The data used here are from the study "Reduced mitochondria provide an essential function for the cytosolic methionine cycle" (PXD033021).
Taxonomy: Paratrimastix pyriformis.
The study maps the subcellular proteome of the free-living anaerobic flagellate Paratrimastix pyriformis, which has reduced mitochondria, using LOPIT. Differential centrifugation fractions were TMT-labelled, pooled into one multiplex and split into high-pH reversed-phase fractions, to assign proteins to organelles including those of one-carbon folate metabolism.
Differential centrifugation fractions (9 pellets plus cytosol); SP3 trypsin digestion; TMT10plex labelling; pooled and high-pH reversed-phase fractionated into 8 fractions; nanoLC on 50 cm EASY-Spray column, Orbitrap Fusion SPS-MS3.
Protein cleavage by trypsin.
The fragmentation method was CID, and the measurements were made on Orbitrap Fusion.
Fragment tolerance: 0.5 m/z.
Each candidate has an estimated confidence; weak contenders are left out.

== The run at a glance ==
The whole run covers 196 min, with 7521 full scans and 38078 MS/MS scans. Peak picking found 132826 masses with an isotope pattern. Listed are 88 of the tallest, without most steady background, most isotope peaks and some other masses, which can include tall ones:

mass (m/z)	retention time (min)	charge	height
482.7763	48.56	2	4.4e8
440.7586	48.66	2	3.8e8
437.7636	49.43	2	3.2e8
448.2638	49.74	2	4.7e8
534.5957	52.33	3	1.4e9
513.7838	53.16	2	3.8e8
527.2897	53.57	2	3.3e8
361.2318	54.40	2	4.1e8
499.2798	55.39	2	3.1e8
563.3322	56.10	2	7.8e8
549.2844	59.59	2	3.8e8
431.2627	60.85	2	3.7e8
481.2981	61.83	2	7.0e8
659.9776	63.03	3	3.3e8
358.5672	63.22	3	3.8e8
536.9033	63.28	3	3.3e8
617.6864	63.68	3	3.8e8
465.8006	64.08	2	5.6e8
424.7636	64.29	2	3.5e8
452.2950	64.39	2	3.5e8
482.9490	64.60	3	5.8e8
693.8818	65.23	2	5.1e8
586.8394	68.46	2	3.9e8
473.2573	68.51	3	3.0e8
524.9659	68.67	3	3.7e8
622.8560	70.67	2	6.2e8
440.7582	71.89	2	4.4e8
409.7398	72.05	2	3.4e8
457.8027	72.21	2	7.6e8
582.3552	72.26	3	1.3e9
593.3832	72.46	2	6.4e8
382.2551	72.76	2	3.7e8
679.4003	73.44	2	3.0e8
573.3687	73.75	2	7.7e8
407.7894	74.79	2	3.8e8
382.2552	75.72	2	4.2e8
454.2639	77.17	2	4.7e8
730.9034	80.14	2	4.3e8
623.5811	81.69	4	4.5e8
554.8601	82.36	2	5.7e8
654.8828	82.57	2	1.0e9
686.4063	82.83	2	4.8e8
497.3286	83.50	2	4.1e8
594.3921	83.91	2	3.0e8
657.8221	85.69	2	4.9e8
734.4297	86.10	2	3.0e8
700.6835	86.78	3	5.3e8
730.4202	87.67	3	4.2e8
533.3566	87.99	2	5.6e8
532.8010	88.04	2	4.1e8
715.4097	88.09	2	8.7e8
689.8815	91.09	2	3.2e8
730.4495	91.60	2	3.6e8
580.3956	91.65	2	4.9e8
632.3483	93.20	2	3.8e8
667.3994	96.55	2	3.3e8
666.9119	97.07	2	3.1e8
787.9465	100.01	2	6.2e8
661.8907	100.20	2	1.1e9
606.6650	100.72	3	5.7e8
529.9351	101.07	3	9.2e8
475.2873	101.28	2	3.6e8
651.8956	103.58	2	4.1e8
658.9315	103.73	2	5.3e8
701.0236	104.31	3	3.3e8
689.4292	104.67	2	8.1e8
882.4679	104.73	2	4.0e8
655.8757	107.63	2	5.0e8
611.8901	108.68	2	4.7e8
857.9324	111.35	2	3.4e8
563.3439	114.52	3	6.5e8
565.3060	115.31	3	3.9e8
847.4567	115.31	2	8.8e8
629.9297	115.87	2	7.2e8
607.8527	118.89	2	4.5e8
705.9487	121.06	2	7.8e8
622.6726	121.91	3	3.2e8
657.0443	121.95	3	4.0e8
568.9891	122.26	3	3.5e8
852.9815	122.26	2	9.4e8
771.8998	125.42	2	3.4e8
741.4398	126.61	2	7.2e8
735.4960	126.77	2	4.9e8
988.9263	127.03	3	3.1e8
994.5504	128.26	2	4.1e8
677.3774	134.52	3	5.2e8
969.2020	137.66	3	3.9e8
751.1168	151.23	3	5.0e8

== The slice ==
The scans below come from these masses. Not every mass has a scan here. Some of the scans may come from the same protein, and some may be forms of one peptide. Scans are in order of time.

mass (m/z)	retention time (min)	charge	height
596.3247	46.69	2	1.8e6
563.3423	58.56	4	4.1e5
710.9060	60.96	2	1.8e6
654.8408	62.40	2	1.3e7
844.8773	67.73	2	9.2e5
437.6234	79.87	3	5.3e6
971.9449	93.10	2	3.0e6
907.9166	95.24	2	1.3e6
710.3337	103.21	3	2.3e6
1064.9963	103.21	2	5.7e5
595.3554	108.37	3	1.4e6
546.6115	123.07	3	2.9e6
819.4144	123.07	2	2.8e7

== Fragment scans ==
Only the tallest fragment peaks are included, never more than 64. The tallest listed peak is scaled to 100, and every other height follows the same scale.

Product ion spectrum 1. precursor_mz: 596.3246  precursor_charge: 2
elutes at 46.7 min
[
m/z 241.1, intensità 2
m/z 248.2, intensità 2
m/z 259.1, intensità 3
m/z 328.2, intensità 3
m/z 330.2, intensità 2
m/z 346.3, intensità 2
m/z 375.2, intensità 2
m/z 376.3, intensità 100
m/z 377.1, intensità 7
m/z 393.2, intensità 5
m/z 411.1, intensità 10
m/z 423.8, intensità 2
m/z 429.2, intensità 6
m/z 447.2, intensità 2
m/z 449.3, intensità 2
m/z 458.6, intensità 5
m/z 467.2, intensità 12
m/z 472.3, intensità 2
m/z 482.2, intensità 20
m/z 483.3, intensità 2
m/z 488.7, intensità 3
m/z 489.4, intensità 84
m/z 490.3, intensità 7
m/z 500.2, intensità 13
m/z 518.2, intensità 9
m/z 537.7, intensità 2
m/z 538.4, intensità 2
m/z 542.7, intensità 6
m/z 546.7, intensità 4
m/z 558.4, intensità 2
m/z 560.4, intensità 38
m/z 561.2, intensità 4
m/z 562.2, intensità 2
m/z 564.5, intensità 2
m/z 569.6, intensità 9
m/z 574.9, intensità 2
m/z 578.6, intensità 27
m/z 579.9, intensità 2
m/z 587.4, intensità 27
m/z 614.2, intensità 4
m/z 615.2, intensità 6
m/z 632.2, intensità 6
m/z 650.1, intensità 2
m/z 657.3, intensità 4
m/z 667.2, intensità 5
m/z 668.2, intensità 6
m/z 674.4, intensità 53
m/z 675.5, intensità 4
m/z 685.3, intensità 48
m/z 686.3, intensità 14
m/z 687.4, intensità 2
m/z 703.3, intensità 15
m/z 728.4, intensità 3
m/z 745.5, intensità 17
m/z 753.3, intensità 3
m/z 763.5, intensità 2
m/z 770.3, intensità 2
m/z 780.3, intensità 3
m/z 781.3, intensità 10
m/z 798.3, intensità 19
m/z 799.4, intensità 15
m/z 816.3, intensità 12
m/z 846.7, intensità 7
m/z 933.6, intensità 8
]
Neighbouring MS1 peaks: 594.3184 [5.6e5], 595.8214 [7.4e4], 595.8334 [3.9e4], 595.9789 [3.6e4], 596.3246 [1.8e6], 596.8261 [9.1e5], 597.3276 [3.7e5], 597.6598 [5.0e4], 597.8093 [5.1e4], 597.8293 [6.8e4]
Peptide: EESTANALK(+229.16) [0.99]
Protein: Small subunit ribosomal protein S14e (PAPYR_1246, A0ABQ9YMN4)
Matched peaks: b(2)-H2O = 241.1; b(2) = 259.1; b(3)-H2O = 328.2; b(3) = 346.3; y(1) = 376.3; y(6)++ = 423.8; b(4)-H2O = 429.2; b(4) = 447.2; y(7)++ = 467.2; y(2) = 489.4; b(5)-H2O = 500.2; b(5) = 518.2; y(3) = 560.4; y(3) iso1 = 561.2; parent-H2O++ = 587.4; b(6)-H2O = 614.2; b(6)-NH3 = 615.2; b(6) = 632.2; y(4) = 674.4; y(4) iso1 = 675.5; b(7)-H2O = 685.3; b(7) = 703.3; y(5)-NH3 = 728.4; y(5) = 745.5; b(8)-H2O = 798.3; b(8) = 816.3; y(6) = 846.7; y(7) = 933.6

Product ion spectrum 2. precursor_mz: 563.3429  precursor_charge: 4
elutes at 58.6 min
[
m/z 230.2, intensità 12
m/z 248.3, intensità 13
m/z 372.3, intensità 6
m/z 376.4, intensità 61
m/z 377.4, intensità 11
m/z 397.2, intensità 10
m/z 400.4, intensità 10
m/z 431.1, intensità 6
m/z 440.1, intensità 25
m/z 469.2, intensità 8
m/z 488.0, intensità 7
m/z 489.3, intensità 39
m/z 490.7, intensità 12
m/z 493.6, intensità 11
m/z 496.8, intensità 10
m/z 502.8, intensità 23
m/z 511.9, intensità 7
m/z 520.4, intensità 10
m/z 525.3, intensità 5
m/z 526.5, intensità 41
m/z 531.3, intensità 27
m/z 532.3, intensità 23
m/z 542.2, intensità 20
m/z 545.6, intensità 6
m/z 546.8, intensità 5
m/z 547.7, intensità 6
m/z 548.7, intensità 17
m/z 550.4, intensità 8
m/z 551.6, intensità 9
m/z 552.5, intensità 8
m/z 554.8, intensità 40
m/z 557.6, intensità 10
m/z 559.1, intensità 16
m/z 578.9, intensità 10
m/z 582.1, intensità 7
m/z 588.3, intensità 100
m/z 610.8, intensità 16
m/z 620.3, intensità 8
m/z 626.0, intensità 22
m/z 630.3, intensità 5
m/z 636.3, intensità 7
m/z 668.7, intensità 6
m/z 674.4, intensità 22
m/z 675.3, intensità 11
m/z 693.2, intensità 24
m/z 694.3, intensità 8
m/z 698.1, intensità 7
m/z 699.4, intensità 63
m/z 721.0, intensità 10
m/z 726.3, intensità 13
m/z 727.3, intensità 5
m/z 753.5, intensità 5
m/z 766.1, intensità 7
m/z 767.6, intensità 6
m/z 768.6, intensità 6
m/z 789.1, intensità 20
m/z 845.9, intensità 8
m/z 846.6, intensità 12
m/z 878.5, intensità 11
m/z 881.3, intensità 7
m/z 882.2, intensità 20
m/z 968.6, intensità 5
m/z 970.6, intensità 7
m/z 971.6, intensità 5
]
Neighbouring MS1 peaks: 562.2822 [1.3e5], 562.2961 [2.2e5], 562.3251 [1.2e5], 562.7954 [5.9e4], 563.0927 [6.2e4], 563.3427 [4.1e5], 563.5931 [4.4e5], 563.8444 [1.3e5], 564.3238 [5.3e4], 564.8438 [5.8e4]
Against scan 1, the neutral mass is about 1058.71 Da heavier. Recurring here: scan 1's y(1), y(2), y(4) and y(6).
Peptide: (+229.16)-DK(+229.16)K(+229.16)EESTANALK(+229.16) [0.98]
Protein: Small subunit ribosomal protein S14e (PAPYR_1246, A0ABQ9YMN4)
Matched peaks: y(1) = 376.4; y(1) iso1 = 377.4; b(6)+++ = 469.2; y(2) = 489.3; b(7)+++ = 502.8; b(8)+++ = 526.5; parent-H2O++++ = 559.1; b(10)+++ = 588.3; b(11)+++ = 626.0; y(11)+++ = 636.3; y(4) = 674.4; y(4) iso1 = 675.3; b(7)++ = 753.5; y(10)-H2O++ = 766.1; b(8)++ = 789.1; b(9)++ = 845.9; y(6) = 846.6

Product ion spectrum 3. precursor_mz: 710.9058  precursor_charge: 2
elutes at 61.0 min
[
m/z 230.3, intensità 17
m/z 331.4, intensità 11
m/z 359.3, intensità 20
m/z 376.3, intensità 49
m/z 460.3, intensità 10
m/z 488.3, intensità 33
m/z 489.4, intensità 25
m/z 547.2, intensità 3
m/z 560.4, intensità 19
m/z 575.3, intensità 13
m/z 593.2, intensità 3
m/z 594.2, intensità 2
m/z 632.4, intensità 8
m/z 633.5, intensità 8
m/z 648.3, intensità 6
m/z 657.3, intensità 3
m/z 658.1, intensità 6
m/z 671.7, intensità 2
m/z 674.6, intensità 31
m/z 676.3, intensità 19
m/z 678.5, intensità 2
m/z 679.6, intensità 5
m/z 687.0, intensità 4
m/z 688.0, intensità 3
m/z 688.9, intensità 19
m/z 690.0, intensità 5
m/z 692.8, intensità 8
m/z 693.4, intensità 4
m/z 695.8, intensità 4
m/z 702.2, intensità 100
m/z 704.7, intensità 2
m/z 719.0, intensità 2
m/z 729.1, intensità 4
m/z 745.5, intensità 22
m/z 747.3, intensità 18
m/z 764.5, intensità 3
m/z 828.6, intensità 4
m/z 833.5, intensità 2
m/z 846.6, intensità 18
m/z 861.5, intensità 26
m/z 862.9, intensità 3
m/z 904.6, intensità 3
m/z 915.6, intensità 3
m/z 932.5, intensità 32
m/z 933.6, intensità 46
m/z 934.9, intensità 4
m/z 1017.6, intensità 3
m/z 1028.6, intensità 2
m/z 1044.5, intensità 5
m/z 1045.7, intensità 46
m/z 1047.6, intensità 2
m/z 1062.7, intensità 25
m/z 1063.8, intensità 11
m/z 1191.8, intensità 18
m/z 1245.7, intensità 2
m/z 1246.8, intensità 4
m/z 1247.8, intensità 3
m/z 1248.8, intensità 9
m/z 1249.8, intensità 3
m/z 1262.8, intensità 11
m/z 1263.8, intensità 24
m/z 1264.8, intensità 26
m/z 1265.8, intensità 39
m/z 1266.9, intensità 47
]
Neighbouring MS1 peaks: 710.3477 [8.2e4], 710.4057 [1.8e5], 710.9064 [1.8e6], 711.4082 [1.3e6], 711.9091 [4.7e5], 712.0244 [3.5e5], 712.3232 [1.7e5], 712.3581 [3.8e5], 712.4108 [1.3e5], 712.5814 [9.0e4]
Compared with scan 1, this peptide measures about 229.16 Da heavier. Recurring here: that scan's y(1), y(2), y(3), y(4), y(5), y(6) and y(7). Moved by the same mass: scan 1's b(2) to 488.3, b(3) to 575.3, b(4) to 676.3, b(5) to 747.3, b(6) to 861.5.
Peptide: (+229.16)-EESTANALK(+229.16) [0.99]
Protein: Small subunit ribosomal protein S14e (PAPYR_1246, A0ABQ9YMN4)
Matched peaks: a(1) = 331.4; b(1) = 359.3; y(1) = 376.3; a(2) = 460.3; b(2) = 488.3; y(2) = 489.4; a(3) = 547.2; y(3) = 560.4; b(3) = 575.3; a(4) = 648.3; y(4) = 674.6; b(4) = 676.3; parent-H2O++ = 702.2; y(5) = 745.5; b(5) = 747.3; y(6)-H2O = 828.6; a(6) = 833.5; y(6) = 846.6; b(6) = 861.5; b(7) = 932.5; y(7) = 933.6; a(8) = 1017.6; b(8)-NH3 = 1028.6; y(8)-H2O = 1044.5; b(8) = 1045.7; y(8) = 1062.7; y(8) iso1 = 1063.8

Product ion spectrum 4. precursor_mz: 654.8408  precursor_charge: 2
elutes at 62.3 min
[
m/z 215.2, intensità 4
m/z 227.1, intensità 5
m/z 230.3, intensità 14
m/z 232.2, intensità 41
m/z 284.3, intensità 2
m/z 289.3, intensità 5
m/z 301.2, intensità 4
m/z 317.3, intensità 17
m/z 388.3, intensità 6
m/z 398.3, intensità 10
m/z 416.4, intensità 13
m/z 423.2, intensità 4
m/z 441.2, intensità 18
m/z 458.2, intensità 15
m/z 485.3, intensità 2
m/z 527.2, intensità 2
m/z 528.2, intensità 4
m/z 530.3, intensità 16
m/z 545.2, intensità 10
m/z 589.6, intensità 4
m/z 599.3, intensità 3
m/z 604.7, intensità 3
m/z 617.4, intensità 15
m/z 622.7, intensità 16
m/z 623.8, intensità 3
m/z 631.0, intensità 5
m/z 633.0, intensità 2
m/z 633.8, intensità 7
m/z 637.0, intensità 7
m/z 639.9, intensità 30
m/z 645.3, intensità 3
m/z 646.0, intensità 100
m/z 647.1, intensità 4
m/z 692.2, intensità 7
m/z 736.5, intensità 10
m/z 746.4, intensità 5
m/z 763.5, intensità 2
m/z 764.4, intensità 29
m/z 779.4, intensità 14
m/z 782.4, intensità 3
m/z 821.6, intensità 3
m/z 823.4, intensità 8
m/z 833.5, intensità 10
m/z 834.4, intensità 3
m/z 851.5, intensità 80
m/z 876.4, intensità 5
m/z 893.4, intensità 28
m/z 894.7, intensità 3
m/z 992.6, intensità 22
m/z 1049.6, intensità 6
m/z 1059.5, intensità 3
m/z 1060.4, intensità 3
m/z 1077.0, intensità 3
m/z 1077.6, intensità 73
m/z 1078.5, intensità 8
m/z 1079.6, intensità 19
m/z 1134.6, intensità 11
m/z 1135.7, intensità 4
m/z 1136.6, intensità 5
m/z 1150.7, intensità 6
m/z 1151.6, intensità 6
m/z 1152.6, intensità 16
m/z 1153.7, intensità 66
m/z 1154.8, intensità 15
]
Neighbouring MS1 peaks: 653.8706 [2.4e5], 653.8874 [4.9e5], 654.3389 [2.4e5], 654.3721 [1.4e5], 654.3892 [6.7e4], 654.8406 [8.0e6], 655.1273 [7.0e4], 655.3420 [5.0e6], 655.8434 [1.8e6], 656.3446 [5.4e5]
Peptide: (+229.16)-SVNSFSPEGR [0.99]
Protein: Proteasome subunit alpha type (PAPYR_3593, A0ABQ8US79)
Matched peaks: y(2)-NH3 = 215.2; y(2) = 232.2; a(1) = 289.3; b(1) = 317.3; a(2) = 388.3; b(2)-H2O = 398.3; b(2) = 416.4; y(4)-NH3 = 441.2; y(4) = 458.2; y(5)-H2O = 527.2; y(5)-NH3 = 528.2; b(3) = 530.3; y(5) = 545.2; b(4)-H2O = 599.3; b(4) = 617.4; parent-H2O++ = 646.0; a(5) = 736.5; b(5)-H2O = 746.4; b(5) = 764.4; y(7) = 779.4; b(6)-H2O = 833.5; b(6) = 851.5; y(8)-NH3 = 876.4; y(8) = 893.4; y(9) = 992.6; a(8) = 1049.6; b(8)-H2O = 1059.5; b(8) = 1077.6; b(8) iso1 = 1078.5; b(9) = 1134.6; b(9) iso1 = 1135.7

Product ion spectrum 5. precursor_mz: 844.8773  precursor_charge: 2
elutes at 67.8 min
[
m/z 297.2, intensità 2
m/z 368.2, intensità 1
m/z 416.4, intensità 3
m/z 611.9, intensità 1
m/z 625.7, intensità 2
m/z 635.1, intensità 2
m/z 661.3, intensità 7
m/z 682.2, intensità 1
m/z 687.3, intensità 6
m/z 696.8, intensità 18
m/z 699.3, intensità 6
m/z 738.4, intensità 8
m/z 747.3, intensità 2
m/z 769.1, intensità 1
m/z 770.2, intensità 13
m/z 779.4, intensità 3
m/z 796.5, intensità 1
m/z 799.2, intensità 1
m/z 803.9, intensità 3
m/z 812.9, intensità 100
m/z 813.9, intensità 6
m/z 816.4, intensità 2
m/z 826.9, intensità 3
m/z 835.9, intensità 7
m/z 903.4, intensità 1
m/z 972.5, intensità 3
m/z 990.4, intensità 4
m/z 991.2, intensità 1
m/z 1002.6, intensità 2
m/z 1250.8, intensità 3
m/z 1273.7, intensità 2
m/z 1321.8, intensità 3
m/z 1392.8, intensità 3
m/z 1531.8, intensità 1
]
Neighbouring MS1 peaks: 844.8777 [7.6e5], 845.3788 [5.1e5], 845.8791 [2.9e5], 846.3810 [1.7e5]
Peptide: (+229.16)-ADRDESSPYAAM(+15.99)M [0.90] or (+229.16)-ADRDESSPYAAMM(+15.99) [0.05]
Same sequence; the site is what is uncertain.
Protein: Small subunit ribosomal protein S14e (PAPYR_1246, A0ABQ9YMN4)
Matched peaks for the first candidate: y(2) = 297.2; y(3) = 368.2; b(2) = 416.4; b(4) = 687.3; b(11)++ = 696.8; y(6) = 699.3; b(12)++ = 770.2; parent-H2O++ = 835.9; b(7)-H2O = 972.5; b(7) = 990.4; y(9) = 1002.6; b(9) = 1250.8; y(11) = 1273.7; b(10) = 1321.8; b(11) = 1392.8

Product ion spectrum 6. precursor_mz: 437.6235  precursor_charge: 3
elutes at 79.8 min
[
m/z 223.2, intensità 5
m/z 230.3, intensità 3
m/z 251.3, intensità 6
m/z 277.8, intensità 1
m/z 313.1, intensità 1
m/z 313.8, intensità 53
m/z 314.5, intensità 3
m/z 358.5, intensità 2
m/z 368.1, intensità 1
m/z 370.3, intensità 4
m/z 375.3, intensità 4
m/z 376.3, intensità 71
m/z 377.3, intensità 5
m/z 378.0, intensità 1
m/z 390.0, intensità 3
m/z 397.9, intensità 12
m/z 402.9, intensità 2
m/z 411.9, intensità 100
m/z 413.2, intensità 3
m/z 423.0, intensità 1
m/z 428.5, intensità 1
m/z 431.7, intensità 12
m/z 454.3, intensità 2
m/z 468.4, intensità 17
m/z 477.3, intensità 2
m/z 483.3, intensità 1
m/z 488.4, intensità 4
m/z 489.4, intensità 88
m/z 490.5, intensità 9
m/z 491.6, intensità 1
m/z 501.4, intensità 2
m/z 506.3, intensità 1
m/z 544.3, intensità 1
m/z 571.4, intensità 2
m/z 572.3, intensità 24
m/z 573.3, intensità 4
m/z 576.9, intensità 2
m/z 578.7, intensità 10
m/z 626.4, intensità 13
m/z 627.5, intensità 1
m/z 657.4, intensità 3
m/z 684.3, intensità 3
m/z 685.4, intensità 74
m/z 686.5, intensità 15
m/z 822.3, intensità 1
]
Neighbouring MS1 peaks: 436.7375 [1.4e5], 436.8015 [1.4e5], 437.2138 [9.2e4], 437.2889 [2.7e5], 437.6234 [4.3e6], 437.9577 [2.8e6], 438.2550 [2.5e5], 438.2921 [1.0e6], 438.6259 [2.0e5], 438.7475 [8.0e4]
Peptide: (+229.16)-GITALHIK(+229.16) [0.99]
Protein: Small subunit ribosomal protein S14e (PAPYR_1246, A0ABQ9YMN4)
Matched peaks: y(3)++ = 313.8; y(4)++ = 370.3; y(1) = 376.3; y(1) iso1 = 377.3; b(6)-H2O++ = 402.9; b(6)++ = 411.9; parent-H2O+++ = 431.7; b(7)++ = 468.4; y(2) = 489.4; y(2) iso1 = 490.5; b(3) = 501.4; b(4) = 572.3; b(4) iso1 = 573.3; y(3) = 626.4; y(3) iso1 = 627.5; b(5) = 685.4; b(5) iso1 = 686.5

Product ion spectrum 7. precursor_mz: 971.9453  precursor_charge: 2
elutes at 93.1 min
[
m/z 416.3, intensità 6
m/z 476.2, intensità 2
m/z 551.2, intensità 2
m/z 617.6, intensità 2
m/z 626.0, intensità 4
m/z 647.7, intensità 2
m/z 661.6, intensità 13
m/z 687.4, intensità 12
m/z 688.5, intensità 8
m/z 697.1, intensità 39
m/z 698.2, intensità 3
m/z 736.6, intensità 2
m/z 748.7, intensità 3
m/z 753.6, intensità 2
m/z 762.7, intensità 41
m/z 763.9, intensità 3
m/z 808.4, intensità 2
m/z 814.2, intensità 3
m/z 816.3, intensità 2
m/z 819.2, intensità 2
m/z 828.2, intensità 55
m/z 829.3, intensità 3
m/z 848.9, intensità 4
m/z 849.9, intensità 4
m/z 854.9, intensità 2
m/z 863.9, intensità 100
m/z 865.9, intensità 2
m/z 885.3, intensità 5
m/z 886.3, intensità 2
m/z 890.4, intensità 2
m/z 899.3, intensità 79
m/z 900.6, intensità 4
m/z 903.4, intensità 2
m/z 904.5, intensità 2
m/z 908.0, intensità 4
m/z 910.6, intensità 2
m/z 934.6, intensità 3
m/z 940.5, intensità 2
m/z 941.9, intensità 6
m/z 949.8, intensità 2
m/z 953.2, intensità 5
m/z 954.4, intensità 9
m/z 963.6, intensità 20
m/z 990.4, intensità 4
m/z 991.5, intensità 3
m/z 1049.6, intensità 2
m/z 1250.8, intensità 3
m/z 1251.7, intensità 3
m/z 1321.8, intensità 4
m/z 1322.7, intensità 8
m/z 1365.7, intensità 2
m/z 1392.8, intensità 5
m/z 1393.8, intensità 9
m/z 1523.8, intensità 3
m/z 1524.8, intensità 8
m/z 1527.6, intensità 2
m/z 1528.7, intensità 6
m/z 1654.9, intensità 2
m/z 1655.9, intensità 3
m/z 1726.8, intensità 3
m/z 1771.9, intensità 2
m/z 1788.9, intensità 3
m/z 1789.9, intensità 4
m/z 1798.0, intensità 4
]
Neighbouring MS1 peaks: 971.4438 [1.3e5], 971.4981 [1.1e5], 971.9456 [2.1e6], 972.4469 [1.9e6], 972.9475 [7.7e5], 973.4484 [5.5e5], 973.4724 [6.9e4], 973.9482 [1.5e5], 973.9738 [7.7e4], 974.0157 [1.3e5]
Compared with scan 5, this peptide measures about 254.14 Da heavier. Shared peaks include that scan's b(2), b(4), b(7), b(9), b(10), b(11) and b(11)++. Moved by the same mass: that scan's y(2) to 551.2 (y(5) here), y(11) to 1527.6 (y(14) here).
Peptide: (+229.16)-ADRDESSPYAAMMAAQ [0.99]
Protein: Small subunit ribosomal protein S14e (PAPYR_1246, A0ABQ9YMN4)
Matched peaks: b(2) = 416.3; y(5) = 551.2; b(10)++ = 661.6; b(4) = 687.4; b(11)++ = 697.1; b(12)++ = 762.7; b(13)++ = 828.2; b(14)++ = 863.9; b(15)++ = 899.3; b(6) = 903.4; b(7) = 990.4; b(7) iso1 = 991.5; b(9) = 1250.8; b(10) = 1321.8; b(11) = 1392.8; b(12) = 1523.8; y(14) = 1527.6; b(13) = 1654.9

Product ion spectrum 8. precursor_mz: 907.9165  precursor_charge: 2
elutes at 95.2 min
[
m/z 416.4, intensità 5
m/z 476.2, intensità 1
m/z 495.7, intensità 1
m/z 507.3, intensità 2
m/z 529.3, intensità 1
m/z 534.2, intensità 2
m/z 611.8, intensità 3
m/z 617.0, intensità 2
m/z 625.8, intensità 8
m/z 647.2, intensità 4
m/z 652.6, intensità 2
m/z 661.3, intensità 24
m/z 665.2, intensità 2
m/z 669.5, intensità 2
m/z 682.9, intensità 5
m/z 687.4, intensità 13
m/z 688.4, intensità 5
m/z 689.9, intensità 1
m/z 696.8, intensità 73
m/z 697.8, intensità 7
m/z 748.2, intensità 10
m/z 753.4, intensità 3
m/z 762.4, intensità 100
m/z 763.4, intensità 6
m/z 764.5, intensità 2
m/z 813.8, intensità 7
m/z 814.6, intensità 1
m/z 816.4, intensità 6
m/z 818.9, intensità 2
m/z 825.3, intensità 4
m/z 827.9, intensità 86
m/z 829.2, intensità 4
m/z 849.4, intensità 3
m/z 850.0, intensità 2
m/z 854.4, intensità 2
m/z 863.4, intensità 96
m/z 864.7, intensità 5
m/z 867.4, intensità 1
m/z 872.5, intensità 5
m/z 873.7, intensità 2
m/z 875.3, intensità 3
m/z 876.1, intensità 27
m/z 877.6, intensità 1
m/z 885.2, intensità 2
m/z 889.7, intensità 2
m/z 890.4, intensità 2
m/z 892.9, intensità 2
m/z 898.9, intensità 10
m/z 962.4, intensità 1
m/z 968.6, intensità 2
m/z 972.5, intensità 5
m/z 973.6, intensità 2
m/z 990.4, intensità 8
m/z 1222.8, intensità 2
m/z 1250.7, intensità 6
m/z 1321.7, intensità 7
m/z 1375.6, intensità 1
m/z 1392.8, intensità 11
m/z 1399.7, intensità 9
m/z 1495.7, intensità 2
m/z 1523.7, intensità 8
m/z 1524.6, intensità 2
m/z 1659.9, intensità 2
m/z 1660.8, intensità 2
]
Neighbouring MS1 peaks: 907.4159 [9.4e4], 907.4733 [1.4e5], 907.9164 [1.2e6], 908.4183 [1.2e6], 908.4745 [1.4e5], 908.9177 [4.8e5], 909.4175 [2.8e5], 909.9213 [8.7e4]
Against scan 7, this peptide measures about 128.06 Da lighter. Recurring here: scan 7's b(10), b(10)++, b(11), b(11)++, b(12), b(12)++, b(13)++ and b(14)++. Moved by the same mass: that scan's y(14) to 1399.7 (y(13) here).
Peptide: (+229.16)-ADRDESSPYAAMMAA [0.99]
Protein: Small subunit ribosomal protein S14e (PAPYR_1246, A0ABQ9YMN4)
Matched peaks: b(2) = 416.4; b(10)++ = 661.3; b(4) = 687.4; b(4) iso1 = 688.4; b(11)++ = 696.8; b(12)++ = 762.4; b(5) = 816.4; y(8) = 825.3; b(13)++ = 827.9; b(14)++ = 863.4; parent-H2O++ = 898.9; b(7)-H2O = 972.5; b(7) = 990.4; a(9) = 1222.8; b(9) = 1250.7; b(10) = 1321.7; b(11) = 1392.8; y(13) = 1399.7; b(12) = 1523.7; b(12) iso1 = 1524.6

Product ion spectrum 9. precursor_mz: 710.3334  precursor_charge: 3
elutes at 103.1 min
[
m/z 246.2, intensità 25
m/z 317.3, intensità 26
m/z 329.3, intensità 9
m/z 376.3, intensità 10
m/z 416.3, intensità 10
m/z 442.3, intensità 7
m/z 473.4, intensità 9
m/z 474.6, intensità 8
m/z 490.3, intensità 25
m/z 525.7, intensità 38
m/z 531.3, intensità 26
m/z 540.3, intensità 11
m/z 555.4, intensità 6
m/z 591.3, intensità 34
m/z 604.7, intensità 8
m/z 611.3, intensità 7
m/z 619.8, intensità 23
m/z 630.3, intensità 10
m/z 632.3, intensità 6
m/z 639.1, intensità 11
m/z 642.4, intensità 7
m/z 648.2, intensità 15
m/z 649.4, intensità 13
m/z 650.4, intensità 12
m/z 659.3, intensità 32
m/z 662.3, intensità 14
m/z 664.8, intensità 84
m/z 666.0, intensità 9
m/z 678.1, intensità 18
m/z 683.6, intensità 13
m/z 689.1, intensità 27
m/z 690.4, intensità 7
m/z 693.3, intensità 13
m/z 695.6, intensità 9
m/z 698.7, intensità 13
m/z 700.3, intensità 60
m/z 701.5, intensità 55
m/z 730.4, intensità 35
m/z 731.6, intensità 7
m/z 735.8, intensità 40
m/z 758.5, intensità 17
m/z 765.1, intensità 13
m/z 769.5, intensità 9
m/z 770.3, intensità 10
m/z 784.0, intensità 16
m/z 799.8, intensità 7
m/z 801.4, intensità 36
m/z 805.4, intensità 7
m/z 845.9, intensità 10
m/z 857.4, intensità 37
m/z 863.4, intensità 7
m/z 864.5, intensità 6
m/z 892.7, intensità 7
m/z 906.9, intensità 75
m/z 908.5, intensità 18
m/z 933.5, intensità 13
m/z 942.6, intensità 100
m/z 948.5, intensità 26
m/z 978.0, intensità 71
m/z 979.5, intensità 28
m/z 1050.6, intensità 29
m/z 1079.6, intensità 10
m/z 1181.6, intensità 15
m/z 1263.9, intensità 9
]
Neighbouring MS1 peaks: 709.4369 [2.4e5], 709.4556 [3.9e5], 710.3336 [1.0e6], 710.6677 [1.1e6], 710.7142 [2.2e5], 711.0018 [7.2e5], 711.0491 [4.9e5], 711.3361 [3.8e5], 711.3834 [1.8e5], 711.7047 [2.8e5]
Peptide: (+229.16)-DESSPYAAMM(+15.99)AAQDVAAR [0.99]
Protein: Small subunit ribosomal protein S14e (PAPYR_1246, A0ABQ9YMN4)
Matched peaks: y(2) = 246.2; y(3) = 317.3; y(4) = 416.3; b(8)++ = 525.7; y(5) = 531.3; y(10)++ = 540.3; b(9)++ = 591.3; y(12)++ = 611.3; b(4)-H2O = 630.3; y(6)-NH3 = 642.4; b(4) = 648.2; y(6) = 659.3; b(10)++ = 664.8; y(13)++ = 693.3; b(11)++ = 700.3; y(7) = 730.4; b(12)++ = 735.8; b(13)++ = 799.8; y(8) = 801.4; b(14)++ = 857.4; b(15)++ = 906.9; b(6) = 908.5; b(16)-H2O++ = 933.5; b(16)++ = 942.6; y(9) = 948.5; b(17)++ = 978.0; b(7) = 979.5; b(8) = 1050.6; y(10) = 1079.6; b(9) = 1181.6

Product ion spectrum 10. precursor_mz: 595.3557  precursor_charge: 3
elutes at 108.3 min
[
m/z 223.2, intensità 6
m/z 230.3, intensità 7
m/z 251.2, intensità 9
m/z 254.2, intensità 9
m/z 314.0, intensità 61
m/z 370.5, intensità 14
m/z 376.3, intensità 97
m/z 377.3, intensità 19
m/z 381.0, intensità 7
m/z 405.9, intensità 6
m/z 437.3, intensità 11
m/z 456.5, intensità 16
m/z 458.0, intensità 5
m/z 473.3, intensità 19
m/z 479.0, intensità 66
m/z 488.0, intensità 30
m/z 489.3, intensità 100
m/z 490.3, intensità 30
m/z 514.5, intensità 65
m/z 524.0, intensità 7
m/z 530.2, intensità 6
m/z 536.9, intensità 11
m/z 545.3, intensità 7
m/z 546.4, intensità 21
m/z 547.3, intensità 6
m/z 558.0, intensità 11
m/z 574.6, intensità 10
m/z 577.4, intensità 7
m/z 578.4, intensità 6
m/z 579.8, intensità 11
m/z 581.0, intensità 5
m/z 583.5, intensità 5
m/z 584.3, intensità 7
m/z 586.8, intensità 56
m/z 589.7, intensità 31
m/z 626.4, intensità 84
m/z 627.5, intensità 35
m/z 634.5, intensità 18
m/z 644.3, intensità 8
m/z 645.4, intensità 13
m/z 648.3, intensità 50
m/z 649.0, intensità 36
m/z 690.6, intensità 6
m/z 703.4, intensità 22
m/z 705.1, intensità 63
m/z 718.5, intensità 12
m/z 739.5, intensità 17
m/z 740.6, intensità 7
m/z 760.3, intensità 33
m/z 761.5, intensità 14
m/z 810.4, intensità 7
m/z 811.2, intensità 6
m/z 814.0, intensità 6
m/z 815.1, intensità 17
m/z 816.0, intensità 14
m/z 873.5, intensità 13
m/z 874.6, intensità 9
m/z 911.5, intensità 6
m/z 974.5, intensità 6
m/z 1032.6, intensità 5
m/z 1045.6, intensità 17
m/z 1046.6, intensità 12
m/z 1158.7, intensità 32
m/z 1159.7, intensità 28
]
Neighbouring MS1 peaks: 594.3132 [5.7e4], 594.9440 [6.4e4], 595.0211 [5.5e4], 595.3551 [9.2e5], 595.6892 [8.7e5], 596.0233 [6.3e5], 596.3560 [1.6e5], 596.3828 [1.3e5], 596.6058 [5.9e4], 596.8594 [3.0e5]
Relative to scan 6, this peptide measures about 473.20 Da heavier. Shared peaks include that scan's y(1), y(2), y(3), y(3)++ and y(4)++. Moved by the same mass, divided by the ion's charge: scan 6's b(3) to 974.5 (b(7) here), b(4) to 1045.6 (b(8) here), b(5) to 1158.7 (b(9) here), b(6)++ to 648.3 (b(10)++ here), b(7)++ to 705.1 (b(11)++ here).
Peptide: (+229.16)-C(+57.02)Q(+0.98)ALGITALHIK(+229.16) [0.85]
Protein: Small subunit ribosomal protein S14e (PAPYR_1246, A0ABQ9YMN4)
Matched peaks: y(3)++ = 314.0; y(4)++ = 370.5; y(1) = 376.3; y(1) iso1 = 377.3; y(5)++ = 405.9; b(6)++ = 437.3; y(6)++ = 456.5; b(7)-H2O++ = 479.0; b(7)++ = 488.0; y(2) = 489.3; y(2) iso1 = 490.3; b(8)-H2O++ = 514.5; b(9)++ = 579.8; parent-H2O+++ = 589.7; y(3) = 626.4; y(3) iso1 = 627.5; b(10)++ = 648.3; b(4) = 703.4; b(11)++ = 705.1; y(4) = 739.5; y(4) iso1 = 740.6; b(5) = 760.3; b(5) iso1 = 761.5; y(5) = 810.4; b(6) = 873.5; b(6) iso1 = 874.6; y(6) = 911.5; b(7) = 974.5; b(8) = 1045.6; b(8) iso1 = 1046.6; b(9) = 1158.7; b(9) iso1 = 1159.7

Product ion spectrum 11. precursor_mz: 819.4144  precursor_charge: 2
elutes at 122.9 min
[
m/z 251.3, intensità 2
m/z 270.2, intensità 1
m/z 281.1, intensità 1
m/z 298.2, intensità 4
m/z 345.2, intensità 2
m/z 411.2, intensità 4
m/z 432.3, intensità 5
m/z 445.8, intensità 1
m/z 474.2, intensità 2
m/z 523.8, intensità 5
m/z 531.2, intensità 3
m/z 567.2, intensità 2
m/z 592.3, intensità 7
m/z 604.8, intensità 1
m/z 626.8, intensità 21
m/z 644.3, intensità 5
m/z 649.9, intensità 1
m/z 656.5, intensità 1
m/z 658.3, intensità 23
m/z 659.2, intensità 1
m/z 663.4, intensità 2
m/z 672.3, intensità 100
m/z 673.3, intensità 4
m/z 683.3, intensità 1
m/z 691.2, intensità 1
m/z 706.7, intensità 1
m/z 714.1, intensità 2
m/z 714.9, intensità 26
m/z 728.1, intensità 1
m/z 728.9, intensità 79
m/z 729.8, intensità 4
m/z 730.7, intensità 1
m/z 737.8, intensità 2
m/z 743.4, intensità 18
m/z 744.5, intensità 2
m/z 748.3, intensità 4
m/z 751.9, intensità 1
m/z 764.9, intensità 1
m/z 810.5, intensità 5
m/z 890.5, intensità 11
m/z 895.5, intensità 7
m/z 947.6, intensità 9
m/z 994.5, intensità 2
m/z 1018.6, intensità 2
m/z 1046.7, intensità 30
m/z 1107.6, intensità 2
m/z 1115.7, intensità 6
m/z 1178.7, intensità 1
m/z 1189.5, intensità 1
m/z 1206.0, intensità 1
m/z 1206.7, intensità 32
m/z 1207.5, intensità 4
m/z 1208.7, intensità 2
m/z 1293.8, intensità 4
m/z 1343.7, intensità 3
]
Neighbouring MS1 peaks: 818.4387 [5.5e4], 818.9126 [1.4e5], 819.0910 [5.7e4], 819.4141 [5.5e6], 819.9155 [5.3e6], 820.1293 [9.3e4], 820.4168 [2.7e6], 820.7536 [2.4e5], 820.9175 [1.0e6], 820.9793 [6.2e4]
Peptide: (+229.16)-DGELVFGVC(+57.02)HIY [0.99]
Protein: Small subunit ribosomal protein S14e (PAPYR_1246, A0ABQ9YMN4)
Matched peaks: b(1) = 345.2; y(3) = 432.3; b(3) = 531.2; y(4) = 592.3; b(4) = 644.3; b(10)++ = 672.3; b(11)++ = 728.9; b(5) = 743.4; b(5) iso1 = 744.5; y(6) = 748.3; parent-H2O++ = 810.5; b(6) = 890.5; y(7) = 895.5; b(7) = 947.6; a(8) = 1018.6; b(8) = 1046.7; b(9) = 1206.7; b(9) iso1 = 1207.5; y(11) = 1293.8; b(10) = 1343.7

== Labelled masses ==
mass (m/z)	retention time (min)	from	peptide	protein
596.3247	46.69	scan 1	EESTANALK(+229.16)	Small subunit ribosomal protein S14e (A0ABQ9YMN4)
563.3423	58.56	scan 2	(+229.16)-DK(+229.16)K(+229.16)EESTANALK(+229.16)	Small subunit ribosomal protein S14e (A0ABQ9YMN4)
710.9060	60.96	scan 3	(+229.16)-EESTANALK(+229.16)	Small subunit ribosomal protein S14e (A0ABQ9YMN4)
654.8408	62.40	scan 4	(+229.16)-SVNSFSPEGR	Proteasome subunit alpha type (A0ABQ8US79)
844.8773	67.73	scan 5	(+229.16)-ADRDESSPYAAM(+15.99)M (site uncertain)	Small subunit ribosomal protein S14e (A0ABQ9YMN4)
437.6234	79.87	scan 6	(+229.16)-GITALHIK(+229.16)	Small subunit ribosomal protein S14e (A0ABQ9YMN4)
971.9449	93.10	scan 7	(+229.16)-ADRDESSPYAAMMAAQ	Small subunit ribosomal protein S14e (A0ABQ9YMN4)
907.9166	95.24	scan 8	(+229.16)-ADRDESSPYAAMMAA	Small subunit ribosomal protein S14e (A0ABQ9YMN4)
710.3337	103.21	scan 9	(+229.16)-DESSPYAAMM(+15.99)AAQDVAAR	Small subunit ribosomal protein S14e (A0ABQ9YMN4)
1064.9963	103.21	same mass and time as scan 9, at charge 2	(+229.16)-DESSPYAAMM(+15.99)AAQDVAAR	Small subunit ribosomal protein S14e (A0ABQ9YMN4)
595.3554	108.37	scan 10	(+229.16)-C(+57.02)Q(+0.98)ALGITALHIK(+229.16)	Small subunit ribosomal protein S14e (A0ABQ9YMN4)
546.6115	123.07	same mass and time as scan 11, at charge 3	(+229.16)-DGELVFGVC(+57.02)HIY	Small subunit ribosomal protein S14e (A0ABQ9YMN4)
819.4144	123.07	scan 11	(+229.16)-DGELVFGVC(+57.02)HIY	Small subunit ribosomal protein S14e (A0ABQ9YMN4)

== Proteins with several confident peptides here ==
- Scans 1, 2, 3, 5, 6, 7, 8, 9, 10 and 11: 9 peptides of Small subunit ribosomal protein S14e (PAPYR_1246, A0ABQ9YMN4). These scans cover residues 16-27, 32-43 and 73-105 of its 160 residues.